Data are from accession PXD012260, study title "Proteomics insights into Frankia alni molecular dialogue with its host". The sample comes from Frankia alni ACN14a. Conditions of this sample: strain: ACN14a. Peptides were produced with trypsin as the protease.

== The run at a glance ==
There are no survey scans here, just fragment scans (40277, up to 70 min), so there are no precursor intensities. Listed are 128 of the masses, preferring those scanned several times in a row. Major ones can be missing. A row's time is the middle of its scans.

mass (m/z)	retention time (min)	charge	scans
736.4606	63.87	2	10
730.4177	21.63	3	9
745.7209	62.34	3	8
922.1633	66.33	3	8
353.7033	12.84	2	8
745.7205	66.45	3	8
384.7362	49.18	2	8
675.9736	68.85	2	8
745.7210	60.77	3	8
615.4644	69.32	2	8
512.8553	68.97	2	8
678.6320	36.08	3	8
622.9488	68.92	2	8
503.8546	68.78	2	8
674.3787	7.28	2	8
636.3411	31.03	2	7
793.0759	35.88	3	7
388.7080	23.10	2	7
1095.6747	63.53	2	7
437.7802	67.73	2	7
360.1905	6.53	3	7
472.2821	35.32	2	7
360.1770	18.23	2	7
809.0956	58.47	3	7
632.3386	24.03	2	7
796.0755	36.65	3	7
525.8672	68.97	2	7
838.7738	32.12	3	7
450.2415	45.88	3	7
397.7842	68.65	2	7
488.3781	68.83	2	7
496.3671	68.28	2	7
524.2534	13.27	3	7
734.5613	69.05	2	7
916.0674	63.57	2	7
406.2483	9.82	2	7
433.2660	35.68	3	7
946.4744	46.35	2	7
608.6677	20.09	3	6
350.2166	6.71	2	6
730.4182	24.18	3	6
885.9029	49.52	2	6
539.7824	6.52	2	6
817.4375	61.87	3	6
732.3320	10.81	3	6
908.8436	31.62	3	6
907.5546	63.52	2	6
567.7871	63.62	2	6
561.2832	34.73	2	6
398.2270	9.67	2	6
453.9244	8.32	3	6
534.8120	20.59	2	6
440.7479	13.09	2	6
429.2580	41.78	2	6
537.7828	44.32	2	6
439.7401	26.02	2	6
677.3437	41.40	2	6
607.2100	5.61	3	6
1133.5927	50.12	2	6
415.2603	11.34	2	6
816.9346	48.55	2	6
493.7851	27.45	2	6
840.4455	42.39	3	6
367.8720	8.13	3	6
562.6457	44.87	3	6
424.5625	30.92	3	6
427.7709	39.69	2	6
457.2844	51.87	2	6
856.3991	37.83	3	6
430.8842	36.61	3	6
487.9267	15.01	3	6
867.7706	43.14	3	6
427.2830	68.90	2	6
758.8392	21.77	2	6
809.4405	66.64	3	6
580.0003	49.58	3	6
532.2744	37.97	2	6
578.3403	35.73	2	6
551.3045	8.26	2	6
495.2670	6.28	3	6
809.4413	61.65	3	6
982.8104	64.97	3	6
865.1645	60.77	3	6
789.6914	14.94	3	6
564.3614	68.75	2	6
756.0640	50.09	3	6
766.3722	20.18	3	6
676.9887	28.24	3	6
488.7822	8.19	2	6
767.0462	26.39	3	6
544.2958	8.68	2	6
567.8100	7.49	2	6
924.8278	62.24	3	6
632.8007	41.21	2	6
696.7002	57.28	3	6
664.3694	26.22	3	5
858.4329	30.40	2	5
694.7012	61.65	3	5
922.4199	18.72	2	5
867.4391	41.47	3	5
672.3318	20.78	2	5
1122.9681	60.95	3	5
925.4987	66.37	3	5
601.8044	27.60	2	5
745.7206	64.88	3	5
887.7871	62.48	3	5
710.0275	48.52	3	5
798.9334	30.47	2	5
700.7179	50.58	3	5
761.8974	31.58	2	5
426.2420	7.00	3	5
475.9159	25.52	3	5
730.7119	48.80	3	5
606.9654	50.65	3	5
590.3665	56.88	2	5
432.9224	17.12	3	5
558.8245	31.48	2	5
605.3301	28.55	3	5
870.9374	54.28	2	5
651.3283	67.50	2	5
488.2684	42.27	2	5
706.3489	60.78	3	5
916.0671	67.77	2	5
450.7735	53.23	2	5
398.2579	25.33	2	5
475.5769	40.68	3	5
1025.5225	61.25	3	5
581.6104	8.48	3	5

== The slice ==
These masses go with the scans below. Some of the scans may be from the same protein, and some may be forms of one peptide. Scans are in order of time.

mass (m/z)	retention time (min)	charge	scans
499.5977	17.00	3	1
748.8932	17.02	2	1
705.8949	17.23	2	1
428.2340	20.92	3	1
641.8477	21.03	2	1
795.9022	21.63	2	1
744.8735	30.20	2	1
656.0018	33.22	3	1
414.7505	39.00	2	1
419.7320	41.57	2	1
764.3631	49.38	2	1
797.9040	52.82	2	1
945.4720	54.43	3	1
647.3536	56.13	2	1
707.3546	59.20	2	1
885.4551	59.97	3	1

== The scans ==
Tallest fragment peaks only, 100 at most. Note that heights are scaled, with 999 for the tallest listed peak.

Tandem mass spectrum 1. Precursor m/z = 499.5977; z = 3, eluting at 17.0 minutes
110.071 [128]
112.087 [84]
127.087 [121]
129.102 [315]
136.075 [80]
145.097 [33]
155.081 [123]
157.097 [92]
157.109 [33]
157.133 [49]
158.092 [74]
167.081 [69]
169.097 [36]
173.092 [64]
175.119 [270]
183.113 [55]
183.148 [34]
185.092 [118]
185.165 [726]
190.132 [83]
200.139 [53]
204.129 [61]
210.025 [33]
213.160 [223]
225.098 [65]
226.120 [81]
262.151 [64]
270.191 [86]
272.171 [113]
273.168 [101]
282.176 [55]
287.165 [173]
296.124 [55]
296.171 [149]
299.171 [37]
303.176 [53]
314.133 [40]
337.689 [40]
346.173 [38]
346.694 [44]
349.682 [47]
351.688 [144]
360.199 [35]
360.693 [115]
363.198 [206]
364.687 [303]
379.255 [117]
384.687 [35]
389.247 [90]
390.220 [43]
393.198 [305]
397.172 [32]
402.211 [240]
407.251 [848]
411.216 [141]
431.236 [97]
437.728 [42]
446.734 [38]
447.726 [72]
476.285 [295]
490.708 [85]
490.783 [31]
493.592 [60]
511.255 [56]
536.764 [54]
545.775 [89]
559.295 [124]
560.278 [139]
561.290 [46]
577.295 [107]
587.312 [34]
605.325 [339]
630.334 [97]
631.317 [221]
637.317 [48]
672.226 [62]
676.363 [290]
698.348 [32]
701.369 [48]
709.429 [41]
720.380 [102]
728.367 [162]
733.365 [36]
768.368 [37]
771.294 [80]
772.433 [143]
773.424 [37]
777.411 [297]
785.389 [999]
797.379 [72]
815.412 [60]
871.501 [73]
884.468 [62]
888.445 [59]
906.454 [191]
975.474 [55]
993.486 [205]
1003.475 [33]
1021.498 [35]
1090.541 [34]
Interpretation: RLHPSETAELTSR 0.99
Protein: DNA glycosylase, G/U mismatch-specific (mug, Q0RRS7)
Assigned peaks:
- 110.07: Imm-H
- 112.09: Imm-R-NH3
- 127.09: b2-NH3++
- 145.10: internal-TA-CO
- 155.08: internal-TA-H2O
- 157.10: internal-PS-CO
- 157.11: y1-H2O+
- 158.09: y1-NH3+
- 167.08: internal-PS-H2O
- 173.09: internal-TA
- 175.12: y1+
- 185.09: internal-PS
- 204.13: b3++
- 262.15: y2+
- 270.19: b2+
- 287.17: b5-H2O++
- 296.12: internal-PSE-H2O
- 296.17: b5++
- 314.13: internal-PSE
- 346.17: y3-NH3+
- 351.69: b6-H2O++
- 360.69: b6++
- 363.20: y3+
- 379.26: a3+
- 390.22: b3-NH3+
- 402.21: b7-H2O++
- 407.25: b3+
- 411.22: b7++
- 437.73: b8-H2O++
- 446.73: b8++
- 476.29: y4+
- 493.59: prec-H2O+++
- 511.26: b9++
- 536.76: y10-H2O++
- 545.78: y10++
- 587.31: y5-H2O+
- 605.33: y5+
- 676.36: y6+
- 720.38: b6+
- 777.41: y7+
- 888.45: y8-H2O+
- 906.45: y8+
- 975.47: y9-H2O+
- 993.49: y9+
- 1021.50: b9+
- 1090.54: y10+
Further peaks fit a co-eluting peptide: ALNAAGGVNGR, charge 2, m/z 500.27; its peaks: b3+ 299.17, y6+ 559.30, y7+ 630.33, y8+ 701.37, y9+ 815.41

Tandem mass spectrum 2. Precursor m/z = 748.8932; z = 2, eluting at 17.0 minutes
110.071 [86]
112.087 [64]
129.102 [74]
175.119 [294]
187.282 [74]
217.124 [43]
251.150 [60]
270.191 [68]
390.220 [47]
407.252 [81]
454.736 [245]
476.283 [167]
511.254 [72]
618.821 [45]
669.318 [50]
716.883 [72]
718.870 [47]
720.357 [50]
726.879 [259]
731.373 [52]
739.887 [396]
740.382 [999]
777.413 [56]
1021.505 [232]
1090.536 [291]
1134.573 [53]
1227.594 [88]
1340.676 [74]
The same neutral mass as scan 1, at another charge and at about the same time. Recurring here: scan 1's b2+, b3+, b9+, b9++, y1+, y4+, y7+ and y10+.
Interpretation: RLHPSETAELTSR 0.99
Protein: DNA glycosylase, G/U mismatch-specific (mug, Q0RRS7)
Assigned peaks:
- 110.07: Imm-H
- 112.09: Imm-R-NH3
- 175.12: y1+
- 251.15: internal-LH
- 270.19: b2+
- 390.22: b3-NH3+
- 407.25: b3+
- 476.28: y4+
- 511.25: b9++
- 739.89: prec-H2O++
- 740.38: prec-NH3++
- 777.41: y7+
- 1021.51: b9+
- 1090.54: y10+
- 1134.57: b10+
- 1227.59: y11+
- 1340.68: y12+

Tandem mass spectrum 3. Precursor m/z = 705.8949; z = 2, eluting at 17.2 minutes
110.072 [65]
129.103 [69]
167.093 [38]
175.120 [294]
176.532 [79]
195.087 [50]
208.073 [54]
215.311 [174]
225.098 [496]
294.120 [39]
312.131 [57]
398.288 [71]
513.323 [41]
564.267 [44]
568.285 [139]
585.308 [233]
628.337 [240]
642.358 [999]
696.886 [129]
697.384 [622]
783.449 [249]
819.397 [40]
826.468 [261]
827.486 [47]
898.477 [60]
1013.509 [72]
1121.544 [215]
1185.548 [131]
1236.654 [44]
Interpretation: KLRDDVVPQANR 0.90
Protein: Integral membrane export protein (FRAAL1424, Q0RQU1)
Assigned peaks:
- 175.12: y1+
- 398.29: b3+
- 513.32: b4+
- 568.29: y5-NH3+
- 585.31: y5+
- 628.34: b5+
- 696.89: prec-H2O++
- 697.38: prec-NH3++
- 783.45: y7+
- 826.47: b7+
- 898.48: y8+
- 1013.51: y9+
- 1236.65: b11+

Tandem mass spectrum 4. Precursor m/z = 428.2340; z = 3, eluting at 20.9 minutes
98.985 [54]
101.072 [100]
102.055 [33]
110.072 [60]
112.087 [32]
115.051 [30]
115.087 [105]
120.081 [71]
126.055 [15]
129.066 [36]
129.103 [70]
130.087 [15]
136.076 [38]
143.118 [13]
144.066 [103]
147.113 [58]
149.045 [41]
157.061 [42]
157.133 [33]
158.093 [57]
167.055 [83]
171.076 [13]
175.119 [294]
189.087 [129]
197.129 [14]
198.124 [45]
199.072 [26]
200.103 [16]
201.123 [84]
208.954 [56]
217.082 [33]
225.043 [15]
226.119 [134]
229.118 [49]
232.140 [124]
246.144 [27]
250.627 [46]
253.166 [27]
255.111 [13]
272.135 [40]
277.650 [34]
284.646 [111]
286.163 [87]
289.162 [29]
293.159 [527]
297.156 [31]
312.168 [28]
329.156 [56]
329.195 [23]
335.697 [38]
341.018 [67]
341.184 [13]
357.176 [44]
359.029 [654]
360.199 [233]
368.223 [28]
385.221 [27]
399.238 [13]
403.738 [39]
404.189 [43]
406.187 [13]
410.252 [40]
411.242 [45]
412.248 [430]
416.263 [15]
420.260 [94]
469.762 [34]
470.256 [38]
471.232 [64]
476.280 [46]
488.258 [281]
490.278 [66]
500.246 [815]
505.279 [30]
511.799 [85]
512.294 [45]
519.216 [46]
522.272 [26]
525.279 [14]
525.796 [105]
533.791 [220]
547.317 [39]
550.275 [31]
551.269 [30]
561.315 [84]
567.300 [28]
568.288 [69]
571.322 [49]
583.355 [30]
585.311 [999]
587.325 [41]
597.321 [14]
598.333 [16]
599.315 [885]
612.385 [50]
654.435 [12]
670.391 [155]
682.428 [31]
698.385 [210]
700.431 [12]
Compared with scan 3, this peptide measures about 128.10 Da lighter. Recurring here: that scan's y1+ and y5+. Shifted by that mass: scan 3's b4+ to 385.22 (b3+ here), b5+ to 500.25 (b4+ here), b7+ to 698.39 (b6+ here).
Interpretation: LRDDVVPQANR 0.99
Protein: Integral membrane export protein (FRAAL1424, Q0RQU1)
Assigned peaks:
- 101.07: Imm-Q
- 112.09: Imm-R-NH3
- 158.09: y1-NH3+
- 175.12: y1+
- 197.13: internal-VP
- 198.12: internal-PQ-CO
- 200.10: internal-QA
- 226.12: internal-PQ
- 250.63: b4++
- 253.17: b2-NH3+
- 272.14: y2-NH3+
- 284.65: y5-NH3++
- 289.16: y2+
- 293.16: y5++
- 297.16: internal-PQA
- 341.18: b6-NH3++
- 360.20: y3+
- 385.22: b3+
- 471.23: y4-NH3+
- 488.26: y4+
- 500.25: b4+
- 568.29: y5-NH3+
- 571.32: a5+
- 585.31: y5+
- 599.32: b5+
- 670.39: a6+
- 698.39: b6+

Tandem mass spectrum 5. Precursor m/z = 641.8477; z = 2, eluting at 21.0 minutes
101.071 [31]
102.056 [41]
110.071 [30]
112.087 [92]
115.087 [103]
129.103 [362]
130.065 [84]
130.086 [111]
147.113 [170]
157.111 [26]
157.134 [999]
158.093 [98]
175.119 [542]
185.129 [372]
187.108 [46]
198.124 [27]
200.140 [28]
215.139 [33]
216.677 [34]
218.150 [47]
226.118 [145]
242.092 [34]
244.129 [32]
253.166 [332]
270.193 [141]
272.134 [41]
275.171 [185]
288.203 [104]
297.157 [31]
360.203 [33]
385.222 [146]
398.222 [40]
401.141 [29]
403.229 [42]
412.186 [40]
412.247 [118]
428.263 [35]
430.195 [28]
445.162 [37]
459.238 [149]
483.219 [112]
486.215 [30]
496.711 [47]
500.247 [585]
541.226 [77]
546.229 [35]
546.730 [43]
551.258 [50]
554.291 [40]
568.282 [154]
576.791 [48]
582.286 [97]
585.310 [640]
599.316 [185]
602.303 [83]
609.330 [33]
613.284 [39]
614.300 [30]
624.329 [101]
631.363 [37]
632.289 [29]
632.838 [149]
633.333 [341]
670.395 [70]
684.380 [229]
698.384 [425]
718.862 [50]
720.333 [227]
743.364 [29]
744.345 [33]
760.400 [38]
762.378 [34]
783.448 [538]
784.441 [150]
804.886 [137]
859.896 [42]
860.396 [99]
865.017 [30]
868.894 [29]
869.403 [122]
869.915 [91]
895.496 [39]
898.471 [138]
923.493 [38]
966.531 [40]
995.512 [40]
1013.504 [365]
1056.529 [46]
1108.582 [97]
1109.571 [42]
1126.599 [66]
Same neutral mass as scan 4, in a different charge state and at about the same time. Recurring here: that scan's b3+, b4+, b5+, b6+, y1+, y3+ and y5+.
Interpretation: LRDDVVPQANR 0.99
Protein: Integral membrane export protein (FRAAL1424, Q0RQU1)
Assigned peaks:
- 101.07: Imm-Q
- 112.09: Imm-R-NH3
- 158.09: y1-NH3+
- 175.12: y1+
- 198.12: internal-PQ-CO
- 226.12: internal-PQ
- 253.17: b2-NH3+
- 270.19: b2+
- 272.13: y2-NH3+
- 297.16: internal-PQA
- 360.20: y3+
- 385.22: b3+
- 398.22: b7++
- 483.22: b4-NH3+
- 500.25: b4+
- 568.28: y5-NH3+
- 576.79: y10-NH3++
- 582.29: b5-NH3+
- 585.31: y5+
- 599.32: b5+
- 632.84: prec-H2O++
- 633.33: prec-NH3++
- 684.38: y6+
- 698.38: b6+
- 783.45: y7+
- 895.50: a8+
- 898.47: y8+
- 923.49: b8+
- 1013.50: y9+
- 1108.58: b10+

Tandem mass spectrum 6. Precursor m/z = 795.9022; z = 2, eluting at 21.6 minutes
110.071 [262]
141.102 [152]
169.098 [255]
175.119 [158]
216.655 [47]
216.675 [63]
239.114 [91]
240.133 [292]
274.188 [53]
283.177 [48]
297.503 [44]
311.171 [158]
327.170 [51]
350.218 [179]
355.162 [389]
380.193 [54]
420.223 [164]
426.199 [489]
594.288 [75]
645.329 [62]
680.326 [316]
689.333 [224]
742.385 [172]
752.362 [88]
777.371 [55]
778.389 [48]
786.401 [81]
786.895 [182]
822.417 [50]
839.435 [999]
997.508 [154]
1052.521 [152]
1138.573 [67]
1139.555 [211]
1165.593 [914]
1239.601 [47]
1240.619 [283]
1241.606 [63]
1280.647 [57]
Interpretation: APAADPAGTPPPGASTGR 0.90
Protein: Glycosyltransferase RgtA/B/C/D-like domain-containing protein (FRAAL1246, Q0RRB3)
Assigned peaks:
- 141.10: a2+
- 169.10: b2+
- 175.12: y1+
- 240.13: b3+
- 283.18: a4+
- 311.17: b4+
- 355.16: internal-PAAD
- 420.22: y4+
- 426.20: b5+
- 594.29: b7+
- 645.33: y7+
- 742.39: y8+
- 752.36: b9+
- 786.90: prec-H2O++
- 822.42: y9-NH3+
- 839.44: y9+
- 997.51: y11+
- 1165.59: y13+
- 1240.62: b15-H2O+
- 1280.65: y14+

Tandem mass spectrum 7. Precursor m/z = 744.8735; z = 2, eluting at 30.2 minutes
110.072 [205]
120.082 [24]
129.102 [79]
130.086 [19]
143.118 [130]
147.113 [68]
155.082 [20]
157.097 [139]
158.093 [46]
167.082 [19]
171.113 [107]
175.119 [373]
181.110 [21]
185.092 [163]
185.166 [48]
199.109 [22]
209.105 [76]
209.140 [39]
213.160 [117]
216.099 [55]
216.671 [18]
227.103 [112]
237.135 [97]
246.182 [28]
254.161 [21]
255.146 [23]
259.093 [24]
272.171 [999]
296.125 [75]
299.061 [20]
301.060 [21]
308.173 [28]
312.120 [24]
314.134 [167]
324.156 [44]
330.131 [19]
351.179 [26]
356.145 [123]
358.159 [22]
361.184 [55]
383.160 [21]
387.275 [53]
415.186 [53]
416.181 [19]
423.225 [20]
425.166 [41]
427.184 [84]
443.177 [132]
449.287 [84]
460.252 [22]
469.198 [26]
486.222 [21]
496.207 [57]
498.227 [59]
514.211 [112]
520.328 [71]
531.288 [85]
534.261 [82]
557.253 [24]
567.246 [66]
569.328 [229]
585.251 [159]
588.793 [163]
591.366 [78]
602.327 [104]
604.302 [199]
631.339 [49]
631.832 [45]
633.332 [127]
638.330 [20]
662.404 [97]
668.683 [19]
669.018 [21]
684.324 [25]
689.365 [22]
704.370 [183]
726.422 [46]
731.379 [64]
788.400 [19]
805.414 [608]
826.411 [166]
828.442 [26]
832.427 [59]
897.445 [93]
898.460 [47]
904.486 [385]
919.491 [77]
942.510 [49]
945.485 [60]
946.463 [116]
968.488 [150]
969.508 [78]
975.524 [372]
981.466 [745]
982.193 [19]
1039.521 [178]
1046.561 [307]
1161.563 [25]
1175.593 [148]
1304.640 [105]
Interpretation: SPEEAAVTAVNTSGR 0.90
Protein: Integral membrane export protein (FRAAL1424, Q0RQU1)
Assigned peaks:
- 157.10: a2+
- 158.09: y1-NH3+
- 167.08: b2-H2O+
- 175.12: y1+
- 185.09: b2+
- 296.13: b3-H2O+
- 312.12: internal-EEA-H2O
- 314.13: b3+
- 330.13: internal-EEA
- 356.15: internal-PEE
- 425.17: b4-H2O+
- 427.18: internal-PEEA
- 443.18: b4+
- 486.22: a5+
- 496.21: b5-H2O+
- 514.21: b5+
- 534.26: y5+
- 557.25: a6+
- 567.25: b6-H2O+
- 585.25: b6+
- 633.33: y6+
- 684.32: b7+
- 704.37: y7+
- 788.40: y8-NH3+
- 805.41: y8+
- 904.49: y9+
- 975.52: y10+
- 1046.56: y11+
- 1175.59: y12+
- 1304.64: y13+

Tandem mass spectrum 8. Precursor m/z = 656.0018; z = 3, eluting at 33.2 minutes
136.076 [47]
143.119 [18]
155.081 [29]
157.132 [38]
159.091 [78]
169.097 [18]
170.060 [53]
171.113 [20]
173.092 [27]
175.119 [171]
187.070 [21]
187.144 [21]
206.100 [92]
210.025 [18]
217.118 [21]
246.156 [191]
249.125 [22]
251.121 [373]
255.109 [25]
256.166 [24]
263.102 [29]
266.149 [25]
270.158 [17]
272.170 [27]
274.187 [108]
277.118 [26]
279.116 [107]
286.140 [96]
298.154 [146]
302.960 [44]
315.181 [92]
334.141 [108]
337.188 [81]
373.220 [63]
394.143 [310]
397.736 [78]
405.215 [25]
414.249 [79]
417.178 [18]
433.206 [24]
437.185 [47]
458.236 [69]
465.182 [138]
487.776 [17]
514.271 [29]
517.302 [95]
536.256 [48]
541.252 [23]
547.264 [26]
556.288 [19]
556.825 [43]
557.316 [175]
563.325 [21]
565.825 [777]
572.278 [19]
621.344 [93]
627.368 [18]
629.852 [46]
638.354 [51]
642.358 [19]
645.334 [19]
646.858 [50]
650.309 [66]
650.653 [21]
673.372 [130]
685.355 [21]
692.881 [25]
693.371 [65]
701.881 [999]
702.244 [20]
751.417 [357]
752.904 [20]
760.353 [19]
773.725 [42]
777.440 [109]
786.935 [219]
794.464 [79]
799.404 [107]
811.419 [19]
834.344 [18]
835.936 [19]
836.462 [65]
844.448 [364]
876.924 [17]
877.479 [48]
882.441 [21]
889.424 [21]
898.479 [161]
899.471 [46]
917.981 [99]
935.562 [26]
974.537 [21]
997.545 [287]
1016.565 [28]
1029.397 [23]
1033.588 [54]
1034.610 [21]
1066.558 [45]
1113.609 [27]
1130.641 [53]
Interpretation: MFDAVGSQPPAAPPARPTR 0.99
Protein: DNA glycosylase, G/U mismatch-specific (mug, Q0RRS7)
Assigned peaks:
- 143.12: internal-AV-CO
- 169.10: internal-PA
- 171.11: internal-AV
- 175.12: y1+
- 187.07: internal-DA
- 251.12: a2+
- 263.10: internal-FD
- 266.15: internal-PPA
- 279.12: b2+
- 286.14: internal-DAV
- 334.14: internal-FDA
- 337.19: internal-PPAA
- 373.22: y3+
- 394.14: b3+
- 397.74: y7++
- 433.21: internal-FDAV
- 437.19: a4+
- 465.18: b4+
- 517.30: y10++
- 556.83: y11-H2O++
- 557.32: y11-NH3++
- 565.83: y11++
- 621.34: y12-NH3++
- 629.85: y12++
- 673.37: y13++
- 692.88: y14-H2O++
- 693.37: y14-NH3++
- 701.88: y14++
- 751.42: y15++
- 777.44: y7-NH3+
- 786.94: y16++
- 794.46: y7+
- 835.94: y17-NH3++
- 844.45: y17++
- 917.98: y18++
- 1016.57: y10-NH3+
- 1033.59: y10+
- 1113.61: y11-NH3+
- 1130.64: y11+
Further peaks fit a co-eluting peptide: WKVVNNIPDAR, charge 2, m/z 656.36; its peaks: y2+ 246.16, b2+ 315.18, b3+ 414.25, y4+ 458.24, y7+ 799.40, y8+ 898.48, y9+ 997.55

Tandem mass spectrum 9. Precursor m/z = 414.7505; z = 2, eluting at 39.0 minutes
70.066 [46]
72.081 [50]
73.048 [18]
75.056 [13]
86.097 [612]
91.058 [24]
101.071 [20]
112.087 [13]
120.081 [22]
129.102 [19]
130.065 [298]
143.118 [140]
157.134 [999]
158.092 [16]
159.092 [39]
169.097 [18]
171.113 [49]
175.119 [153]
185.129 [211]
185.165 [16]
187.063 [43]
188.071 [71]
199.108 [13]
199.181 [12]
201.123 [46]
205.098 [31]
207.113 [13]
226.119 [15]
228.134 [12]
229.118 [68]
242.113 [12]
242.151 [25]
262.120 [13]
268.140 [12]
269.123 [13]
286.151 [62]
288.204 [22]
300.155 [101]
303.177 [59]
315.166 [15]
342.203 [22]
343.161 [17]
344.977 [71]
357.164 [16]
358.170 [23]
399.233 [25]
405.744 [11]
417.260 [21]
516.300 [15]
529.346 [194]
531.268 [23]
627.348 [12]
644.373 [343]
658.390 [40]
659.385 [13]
Interpretation: unidentified

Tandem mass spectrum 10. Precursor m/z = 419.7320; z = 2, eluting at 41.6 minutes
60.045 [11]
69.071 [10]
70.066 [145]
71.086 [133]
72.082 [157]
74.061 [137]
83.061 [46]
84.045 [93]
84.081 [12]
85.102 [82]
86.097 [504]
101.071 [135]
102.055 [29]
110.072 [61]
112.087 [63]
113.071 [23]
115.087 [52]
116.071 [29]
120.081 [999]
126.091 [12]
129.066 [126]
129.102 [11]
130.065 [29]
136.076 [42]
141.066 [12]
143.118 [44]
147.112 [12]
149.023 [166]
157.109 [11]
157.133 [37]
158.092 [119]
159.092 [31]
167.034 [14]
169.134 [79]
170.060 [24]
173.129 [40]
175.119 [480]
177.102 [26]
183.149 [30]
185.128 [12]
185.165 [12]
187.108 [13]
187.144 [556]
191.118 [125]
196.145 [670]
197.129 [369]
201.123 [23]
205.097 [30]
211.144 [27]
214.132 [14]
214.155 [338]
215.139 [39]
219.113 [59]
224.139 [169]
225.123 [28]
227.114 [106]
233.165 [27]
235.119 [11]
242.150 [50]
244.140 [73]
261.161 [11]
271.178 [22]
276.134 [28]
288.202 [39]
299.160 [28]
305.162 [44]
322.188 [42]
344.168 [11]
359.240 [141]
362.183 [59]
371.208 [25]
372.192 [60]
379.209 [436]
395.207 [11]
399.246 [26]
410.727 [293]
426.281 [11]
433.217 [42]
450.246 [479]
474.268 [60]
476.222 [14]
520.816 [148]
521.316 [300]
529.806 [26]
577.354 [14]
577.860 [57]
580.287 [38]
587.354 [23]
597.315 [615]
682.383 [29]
Interpretation: QIFAGFR 0.99
Protein: Hercynine oxygenase (egtB, Q0RAS6)
Assigned peaks:
- 84.05: Imm-Q-NH3
- 86.10: Imm-L/I
- 101.07: a1+
- 112.09: Imm-R-NH3
- 120.08: Imm-F
- 129.07: internal-AG
- 157.11: y1-H2O+
- 158.09: y1-NH3+
- 175.12: y1+
- 177.10: internal-GF-CO
- 191.12: internal-FA-CO
- 205.10: internal-GF
- 214.16: a2+
- 219.11: internal-FA
- 224.14: b2-H2O+
- 225.12: b2-NH3+
- 233.17: internal-IF-CO
- 242.15: b2+
- 261.16: internal-IF
- 276.13: internal-FAG
- 299.16: y5++
- 305.16: y2-NH3+
- 322.19: y2+
- 362.18: y3-NH3+
- 371.21: b3-H2O+
- 372.19: b3-NH3+
- 379.21: y3+
- 410.73: prec-H2O++
- 433.22: y4-NH3+
- 450.25: y4+
- 580.29: y5-NH3+
- 597.32: y5+

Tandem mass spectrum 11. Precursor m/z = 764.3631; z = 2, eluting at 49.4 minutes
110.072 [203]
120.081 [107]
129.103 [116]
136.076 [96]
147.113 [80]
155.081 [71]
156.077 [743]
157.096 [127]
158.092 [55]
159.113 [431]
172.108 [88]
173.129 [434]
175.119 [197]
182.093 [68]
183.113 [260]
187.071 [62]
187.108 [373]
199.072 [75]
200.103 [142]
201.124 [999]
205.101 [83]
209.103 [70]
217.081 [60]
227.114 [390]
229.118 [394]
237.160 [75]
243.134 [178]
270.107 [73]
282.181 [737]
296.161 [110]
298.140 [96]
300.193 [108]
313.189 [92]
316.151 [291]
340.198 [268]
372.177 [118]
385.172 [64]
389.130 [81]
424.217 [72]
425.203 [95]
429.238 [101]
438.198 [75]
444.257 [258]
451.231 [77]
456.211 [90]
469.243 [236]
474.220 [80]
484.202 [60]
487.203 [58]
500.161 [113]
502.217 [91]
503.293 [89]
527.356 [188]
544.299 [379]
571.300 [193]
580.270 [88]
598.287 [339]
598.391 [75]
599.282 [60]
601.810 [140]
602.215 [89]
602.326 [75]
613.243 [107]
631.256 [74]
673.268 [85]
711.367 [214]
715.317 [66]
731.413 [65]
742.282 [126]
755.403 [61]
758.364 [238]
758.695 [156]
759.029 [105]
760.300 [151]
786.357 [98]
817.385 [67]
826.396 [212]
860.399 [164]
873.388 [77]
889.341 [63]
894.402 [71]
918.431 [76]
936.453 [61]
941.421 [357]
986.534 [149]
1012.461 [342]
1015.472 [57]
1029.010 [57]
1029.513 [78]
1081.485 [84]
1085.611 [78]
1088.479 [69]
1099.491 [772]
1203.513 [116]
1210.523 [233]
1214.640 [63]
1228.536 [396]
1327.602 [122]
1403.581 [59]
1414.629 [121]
Interpretation: ISVESADDIEELAH 0.99
Protein: Integral membrane export protein (FRAAL1424, Q0RQU1)
Assigned peaks:
- 110.07: Imm-H
- 156.08: y1+
- 159.11: internal-SV-CO
- 173.13: a2+
- 183.11: b2-H2O+
- 187.07: internal-AD
- 187.11: internal-SV
- 199.07: internal-ES-H2O
- 201.12: b2+
- 209.10: y2-H2O+
- 217.08: internal-ES
- 227.11: y2+
- 229.12: internal-VE
- 243.13: internal-IE
- 282.18: b3-H2O+
- 298.14: internal-SVE-H2O
- 300.19: b3+
- 316.15: internal-SVE
- 340.20: y3+
- 372.18: internal-IEE
- 389.13: internal-SADD
- 429.24: b4+
- 451.23: y4-H2O+
- 469.24: y4+
- 487.20: internal-DIEE
- 580.27: y5-H2O+
- 598.29: y5+
- 711.37: y6+
- 826.40: y7+
- 941.42: y8+
- 1012.46: y9+
- 1081.49: y10-H2O+
- 1099.49: y10+
- 1210.52: y11-H2O+
- 1228.54: y11+
- 1327.60: y12+
- 1414.63: y13+

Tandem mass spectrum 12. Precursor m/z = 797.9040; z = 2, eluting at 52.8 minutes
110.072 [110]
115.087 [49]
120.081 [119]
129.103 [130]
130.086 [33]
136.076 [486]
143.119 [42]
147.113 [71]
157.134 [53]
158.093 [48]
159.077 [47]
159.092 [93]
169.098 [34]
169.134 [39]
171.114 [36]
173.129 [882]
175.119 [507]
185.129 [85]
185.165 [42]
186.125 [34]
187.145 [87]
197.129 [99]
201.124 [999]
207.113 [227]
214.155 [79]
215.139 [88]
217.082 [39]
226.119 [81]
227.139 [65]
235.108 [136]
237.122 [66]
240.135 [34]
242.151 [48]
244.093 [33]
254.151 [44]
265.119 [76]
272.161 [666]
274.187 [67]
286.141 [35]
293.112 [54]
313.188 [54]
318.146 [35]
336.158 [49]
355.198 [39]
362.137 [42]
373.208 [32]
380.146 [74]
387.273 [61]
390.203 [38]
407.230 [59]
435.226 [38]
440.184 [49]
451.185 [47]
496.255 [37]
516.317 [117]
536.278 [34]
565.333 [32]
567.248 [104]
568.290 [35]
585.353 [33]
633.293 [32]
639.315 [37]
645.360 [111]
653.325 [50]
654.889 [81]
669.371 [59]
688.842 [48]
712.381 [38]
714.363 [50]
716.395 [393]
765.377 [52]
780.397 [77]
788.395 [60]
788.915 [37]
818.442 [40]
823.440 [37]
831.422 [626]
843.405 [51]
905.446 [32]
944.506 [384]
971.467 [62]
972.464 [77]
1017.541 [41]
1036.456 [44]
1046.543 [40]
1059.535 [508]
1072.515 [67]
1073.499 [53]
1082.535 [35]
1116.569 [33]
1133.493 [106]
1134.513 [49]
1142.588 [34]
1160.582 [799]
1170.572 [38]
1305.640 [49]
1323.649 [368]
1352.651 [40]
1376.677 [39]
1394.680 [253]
Interpretation: SLAYTDIDAEELVR 0.99
Protein: Hercynine oxygenase (egtB, Q0RAS6)
Assigned peaks:
- 136.08: Imm-Y
- 157.13: internal-LA-CO
- 158.09: y1-NH3+
- 173.13: a2+
- 175.12: y1+
- 185.13: internal-LA
- 201.12: b2+
- 207.11: internal-AY-CO
- 217.08: internal-TD
- 235.11: internal-AY
- 237.12: internal-YT-CO
- 254.15: b3-H2O+
- 265.12: internal-YT
- 272.16: b3+
- 274.19: y2+
- 318.15: internal-AYT-H2O
- 336.16: internal-AYT
- 362.14: internal-YTD-H2O
- 380.15: internal-YTD
- 387.27: y3+
- 407.23: a4+
- 435.23: b4+
- 451.19: internal-AYTD
- 516.32: y4+
- 536.28: b5+
- 633.29: b6-H2O+
- 645.36: y5+
- 653.33: y11-H2O++
- 688.84: y12-H2O++
- 716.40: y6+
- 831.42: y7+
- 944.51: y8+
- 1059.54: y9+
- 1160.58: y10+
- 1305.64: y11-H2O+
- 1323.65: y11+
- 1376.68: y12-H2O+
- 1394.68: y12+

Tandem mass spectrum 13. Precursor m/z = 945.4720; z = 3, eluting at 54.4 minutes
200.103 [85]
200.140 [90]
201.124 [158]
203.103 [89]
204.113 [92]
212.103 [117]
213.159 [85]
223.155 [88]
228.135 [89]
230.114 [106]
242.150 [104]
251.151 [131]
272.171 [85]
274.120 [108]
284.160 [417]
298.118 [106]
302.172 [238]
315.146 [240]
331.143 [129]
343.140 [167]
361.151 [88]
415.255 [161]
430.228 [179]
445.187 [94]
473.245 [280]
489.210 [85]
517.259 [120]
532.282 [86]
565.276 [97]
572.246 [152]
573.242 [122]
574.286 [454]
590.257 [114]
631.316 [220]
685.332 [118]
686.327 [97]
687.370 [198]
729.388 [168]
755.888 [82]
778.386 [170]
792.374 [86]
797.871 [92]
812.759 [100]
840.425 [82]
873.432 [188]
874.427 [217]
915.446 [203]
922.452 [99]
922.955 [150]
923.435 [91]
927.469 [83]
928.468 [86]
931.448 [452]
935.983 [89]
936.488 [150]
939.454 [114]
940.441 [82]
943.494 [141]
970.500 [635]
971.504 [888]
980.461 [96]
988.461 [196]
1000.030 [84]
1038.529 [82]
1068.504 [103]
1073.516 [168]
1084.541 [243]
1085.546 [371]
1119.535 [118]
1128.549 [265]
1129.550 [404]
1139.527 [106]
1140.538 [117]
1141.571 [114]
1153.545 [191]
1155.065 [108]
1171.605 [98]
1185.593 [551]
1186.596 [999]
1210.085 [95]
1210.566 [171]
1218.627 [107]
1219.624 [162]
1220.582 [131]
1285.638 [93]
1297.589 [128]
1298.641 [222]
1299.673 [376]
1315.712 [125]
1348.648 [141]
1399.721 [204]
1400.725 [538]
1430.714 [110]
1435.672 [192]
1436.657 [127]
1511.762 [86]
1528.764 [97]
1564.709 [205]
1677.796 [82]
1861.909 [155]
Interpretation: TTVLLC(cam)GINPSLESGATGFHFGTPSNR with an M+1 precursor 0.99
Protein: DNA glycosylase, G/U mismatch-specific (mug, Q0RRS7)
Assigned peaks:
- 203.10: b2+
- 212.10: internal-GAT-H2O
- 230.11: internal-GAT
- 284.16: b3-H2O+
- 302.17: b3+
- 331.14: internal-LC(cam)G
- 415.26: b4+
- 445.19: internal-C(cam)GIN
- 473.25: y4+
- 574.29: y5+
- 631.32: y6+
- 778.39: y7+
- 915.45: y8+
- 922.45: y18-H2O++
- 922.96: y18-H2O++ isotope
- 931.45: y18++
- 939.45: prec-NH3+++
- 988.46: y19++
- 1073.52: y21++
- 1119.54: y10+
- 1153.55: y22++
- 1210.09: y23++
- 1220.58: y11+
- 1348.65: y13+
- 1435.67: y14+
- 1564.71: y15+
- 1677.80: y16+
- 1861.91: y18+

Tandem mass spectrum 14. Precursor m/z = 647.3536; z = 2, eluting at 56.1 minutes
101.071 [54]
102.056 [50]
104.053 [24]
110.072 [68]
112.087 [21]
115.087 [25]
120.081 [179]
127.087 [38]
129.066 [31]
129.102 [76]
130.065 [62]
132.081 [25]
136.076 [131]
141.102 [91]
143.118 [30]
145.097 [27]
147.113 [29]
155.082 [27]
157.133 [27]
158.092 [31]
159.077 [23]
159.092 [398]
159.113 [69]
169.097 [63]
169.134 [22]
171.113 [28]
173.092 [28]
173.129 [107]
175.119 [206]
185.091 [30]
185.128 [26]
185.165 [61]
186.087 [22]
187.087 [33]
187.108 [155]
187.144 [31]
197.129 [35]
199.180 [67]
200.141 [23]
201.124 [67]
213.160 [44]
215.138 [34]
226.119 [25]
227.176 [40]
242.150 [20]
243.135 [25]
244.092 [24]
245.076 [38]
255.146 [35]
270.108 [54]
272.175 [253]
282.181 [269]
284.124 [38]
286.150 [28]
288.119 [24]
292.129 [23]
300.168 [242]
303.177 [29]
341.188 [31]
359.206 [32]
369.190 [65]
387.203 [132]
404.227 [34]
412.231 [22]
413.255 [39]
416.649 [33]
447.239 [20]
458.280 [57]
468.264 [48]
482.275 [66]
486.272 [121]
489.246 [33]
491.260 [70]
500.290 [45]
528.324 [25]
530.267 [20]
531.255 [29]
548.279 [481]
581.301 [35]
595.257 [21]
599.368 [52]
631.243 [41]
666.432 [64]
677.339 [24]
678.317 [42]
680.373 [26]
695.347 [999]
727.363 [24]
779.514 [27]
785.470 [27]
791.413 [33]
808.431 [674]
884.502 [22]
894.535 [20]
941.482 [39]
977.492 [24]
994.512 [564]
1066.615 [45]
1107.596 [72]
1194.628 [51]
Interpretation: VSIWLFGSTQR 0.99
Protein: Lipopolysaccharide assembly protein A domain-containing protein (FRAAL2237, Q0RNK2)
Assigned peaks:
- 101.07: Imm-Q
- 112.09: Imm-R-NH3
- 120.08: Imm-F
- 158.09: y1-NH3+
- 159.09: Imm-W
- 159.11: a2+
- 169.10: b2-H2O+
- 173.13: internal-SI-CO
- 175.12: y1+
- 187.11: b2+
- 201.12: internal-SI
- 272.18: internal-IW-CO
- 282.18: b3-H2O+
- 286.15: y2-NH3+
- 292.13: internal-FGS
- 300.17: internal-IW
- 303.18: y2+
- 387.20: y3-NH3+
- 404.23: y3+
- 413.26: internal-IWL
- 447.24: internal-WLF
- 458.28: a4+
- 468.26: b4-H2O+
- 486.27: b4+
- 489.25: y8-NH3++
- 491.26: y4+
- 500.29: internal-SIWL
- 530.27: y5-H2O+
- 531.26: y5-NH3+
- 548.28: y5+
- 677.34: y6-H2O+
- 678.32: y6-NH3+
- 695.35: y6+
- 791.41: y7-NH3+
- 808.43: y7+
- 977.49: y8-NH3+
- 994.51: y8+
- 1107.60: y9+
- 1194.63: y10+

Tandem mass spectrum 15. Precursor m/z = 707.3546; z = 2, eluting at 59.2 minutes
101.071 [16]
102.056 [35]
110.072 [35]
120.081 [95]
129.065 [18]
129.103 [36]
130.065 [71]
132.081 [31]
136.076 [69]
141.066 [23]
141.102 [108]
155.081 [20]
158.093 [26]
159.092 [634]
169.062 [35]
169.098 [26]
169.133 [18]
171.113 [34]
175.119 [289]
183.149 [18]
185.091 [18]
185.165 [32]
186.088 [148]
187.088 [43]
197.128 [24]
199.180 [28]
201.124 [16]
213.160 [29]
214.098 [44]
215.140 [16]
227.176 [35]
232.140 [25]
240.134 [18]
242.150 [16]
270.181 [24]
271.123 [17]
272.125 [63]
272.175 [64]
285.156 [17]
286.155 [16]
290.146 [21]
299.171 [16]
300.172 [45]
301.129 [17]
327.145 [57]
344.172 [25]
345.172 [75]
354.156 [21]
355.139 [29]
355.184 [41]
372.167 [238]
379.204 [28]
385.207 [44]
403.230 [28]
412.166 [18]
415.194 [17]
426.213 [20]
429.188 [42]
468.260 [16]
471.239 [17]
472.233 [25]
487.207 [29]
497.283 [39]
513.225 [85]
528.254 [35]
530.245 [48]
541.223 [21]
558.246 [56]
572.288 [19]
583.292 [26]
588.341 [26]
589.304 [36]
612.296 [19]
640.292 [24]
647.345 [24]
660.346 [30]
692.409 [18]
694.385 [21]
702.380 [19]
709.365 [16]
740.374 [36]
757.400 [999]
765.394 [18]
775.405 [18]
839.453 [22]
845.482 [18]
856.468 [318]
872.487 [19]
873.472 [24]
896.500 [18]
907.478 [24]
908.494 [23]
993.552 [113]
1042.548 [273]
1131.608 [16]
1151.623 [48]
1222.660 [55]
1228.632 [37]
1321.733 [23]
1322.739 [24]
Interpretation: ANWWVPAWLDR 0.99
Protein: Integral membrane export protein (FRAAL1424, Q0RQU1)
Assigned peaks:
- 141.10: internal-PA-CO
- 158.09: a2+
- 159.09: Imm-W
- 169.06: b2-NH3+
- 169.10: internal-PA
- 169.13: internal-VP-CO
- 175.12: y1+
- 186.09: b2+
- 197.13: internal-VP
- 286.16: internal-WV
- 290.15: y2+
- 301.13: internal-NW
- 344.17: a3+
- 354.16: b3-H2O+
- 355.14: b3-NH3+
- 372.17: b3+
- 379.20: y6++
- 403.23: y3+
- 468.26: internal-PAWL
- 472.23: internal-WWV
- 487.21: internal-NWW
- 541.22: b4-NH3+
- 558.25: b4+
- 572.29: y4-NH3+
- 583.29: internal-PAWLD
- 589.30: y4+
- 640.29: b5-NH3+
- 660.35: y5+
- 740.37: y6-NH3+
- 757.40: y6+
- 856.47: y7+
- 1042.55: y8+
- 1228.63: y9+
Further peaks fit a co-eluting peptide: LWDGVLLVAGTPGFFELKR, charge 3, m/z 706.73; its peaks: b2+ 300.17, y5+ 692.41, y7+ 896.50, y8+ 993.55, y10+ 1151.62, y11+ 1222.66, y12+ 1321.73

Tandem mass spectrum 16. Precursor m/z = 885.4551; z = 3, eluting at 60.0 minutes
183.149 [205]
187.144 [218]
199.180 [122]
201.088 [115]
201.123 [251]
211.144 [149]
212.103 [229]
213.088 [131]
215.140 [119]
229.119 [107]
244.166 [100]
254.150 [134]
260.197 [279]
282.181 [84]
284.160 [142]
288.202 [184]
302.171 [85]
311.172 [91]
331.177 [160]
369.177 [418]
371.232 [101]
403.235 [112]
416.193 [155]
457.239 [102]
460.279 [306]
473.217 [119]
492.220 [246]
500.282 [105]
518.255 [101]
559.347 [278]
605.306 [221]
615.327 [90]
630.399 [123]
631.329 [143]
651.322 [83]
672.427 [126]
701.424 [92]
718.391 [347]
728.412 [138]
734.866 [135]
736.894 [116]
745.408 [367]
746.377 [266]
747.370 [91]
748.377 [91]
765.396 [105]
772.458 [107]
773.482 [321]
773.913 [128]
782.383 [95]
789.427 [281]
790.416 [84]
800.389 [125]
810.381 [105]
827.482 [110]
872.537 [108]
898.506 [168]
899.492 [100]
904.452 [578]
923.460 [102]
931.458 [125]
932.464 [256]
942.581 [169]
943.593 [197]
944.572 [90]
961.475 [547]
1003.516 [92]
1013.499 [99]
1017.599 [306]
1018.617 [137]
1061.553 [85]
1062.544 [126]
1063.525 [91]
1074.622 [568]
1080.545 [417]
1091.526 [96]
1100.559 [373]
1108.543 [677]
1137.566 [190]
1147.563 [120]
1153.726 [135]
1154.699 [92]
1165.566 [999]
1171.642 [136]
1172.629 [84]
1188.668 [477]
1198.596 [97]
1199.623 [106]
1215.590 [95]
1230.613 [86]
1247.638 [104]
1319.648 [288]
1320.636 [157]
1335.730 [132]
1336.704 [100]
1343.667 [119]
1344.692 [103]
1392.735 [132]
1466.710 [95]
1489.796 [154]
Interpretation: RGYDLLADGFGPGFNGPFTIVAEIK 0.99
Protein: Integral membrane export protein (FRAAL1424, Q0RQU1)
Assigned peaks:
- 187.14: internal-TI-CO
- 201.09: internal-AE
- 201.12: internal-DL-CO
- 212.10: internal-GPG
- 215.14: internal-TI
- 229.12: internal-DL
- 260.20: y2+
- 371.23: y3-H2O+
- 416.19: internal-PGFN
- 460.28: y4+
- 473.22: internal-PGFNG
- 492.22: b4+
- 559.35: y5+
- 605.31: b5+
- 651.32: b13-H2O++
- 672.43: y6+
- 718.39: b6+
- 736.89: y14-NH3++
- 745.41: y14++
- 765.40: y15-NH3++
- 773.48: y7+
- 773.91: y15++
- 789.43: b7+
- 810.38: b16-H2O++
- 904.45: b8+
- 961.48: b9+
- 1017.60: y9+
- 1074.62: y10+
- 1080.55: a10+
- 1091.53: b10-NH3+
- 1108.54: b10+
- 1137.57: a11+
- 1147.56: b11-H2O+
- 1165.57: b11+
- 1171.64: y11-NH3+
- 1188.67: y11+
- 1319.65: b13+
- 1335.73: y12+
- 1466.71: b14+
- 1489.80: y14+

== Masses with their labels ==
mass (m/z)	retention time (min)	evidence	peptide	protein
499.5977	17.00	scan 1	RLHPSETAELTSR	mug
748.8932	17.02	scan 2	RLHPSETAELTSR	mug
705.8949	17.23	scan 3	KLRDDVVPQANR	Integral membrane export protein (Q0RQU1)
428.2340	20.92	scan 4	LRDDVVPQANR	Integral membrane export protein (Q0RQU1)
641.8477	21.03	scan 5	LRDDVVPQANR	Integral membrane export protein (Q0RQU1)
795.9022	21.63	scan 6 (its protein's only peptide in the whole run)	APAADPAGTPPPGASTGR	Glycosyltransferase RgtA/B/C/D-like domain-containing protein (Q0RRB3) (rests on one peptide)
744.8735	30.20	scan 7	SPEEAAVTAVNTSGR	Integral membrane export protein (Q0RQU1)
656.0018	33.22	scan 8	MFDAVGSQPPAAPPARPTR	mug
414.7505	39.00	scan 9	not assigned	-
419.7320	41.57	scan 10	QIFAGFR	egtB
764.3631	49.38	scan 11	ISVESADDIEELAH	Integral membrane export protein (Q0RQU1)
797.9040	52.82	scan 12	SLAYTDIDAEELVR	egtB
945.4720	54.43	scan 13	TTVLLC(cam)GINPSLESGATGFHFGTPSNR with an M+1 precursor	mug
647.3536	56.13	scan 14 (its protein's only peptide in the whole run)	VSIWLFGSTQR	Lipopolysaccharide assembly protein A domain-containing protein (Q0RNK2) (rests on one peptide)
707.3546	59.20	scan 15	ANWWVPAWLDR	Integral membrane export protein (Q0RQU1)
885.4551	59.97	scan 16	RGYDLLADGFGPGFNGPFTIVAEIK	Integral membrane export protein (Q0RQU1)

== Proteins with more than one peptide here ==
- Scans 1, 2, 8 and 13: 3 peptides of DNA glycosylase, G/U mismatch-specific (mug, Q0RRS7). These scans cover residues 1-19, 38-64 and 78-90 of its 196 residues.
- Scans 3, 4, 5, 7, 11, 15 and 16: 6 peptides of Integral membrane export protein (FRAAL1424, Q0RQU1). These scans cover residues 261-275, 405-429, 486-497, 692-702 and 707-720 of its 762 residues.
- Scans 10 and 12: 2 peptides of Hercynine oxygenase (egtB, Q0RAS6). These scans cover residues 33-46 and 484-490 of its 496 residues.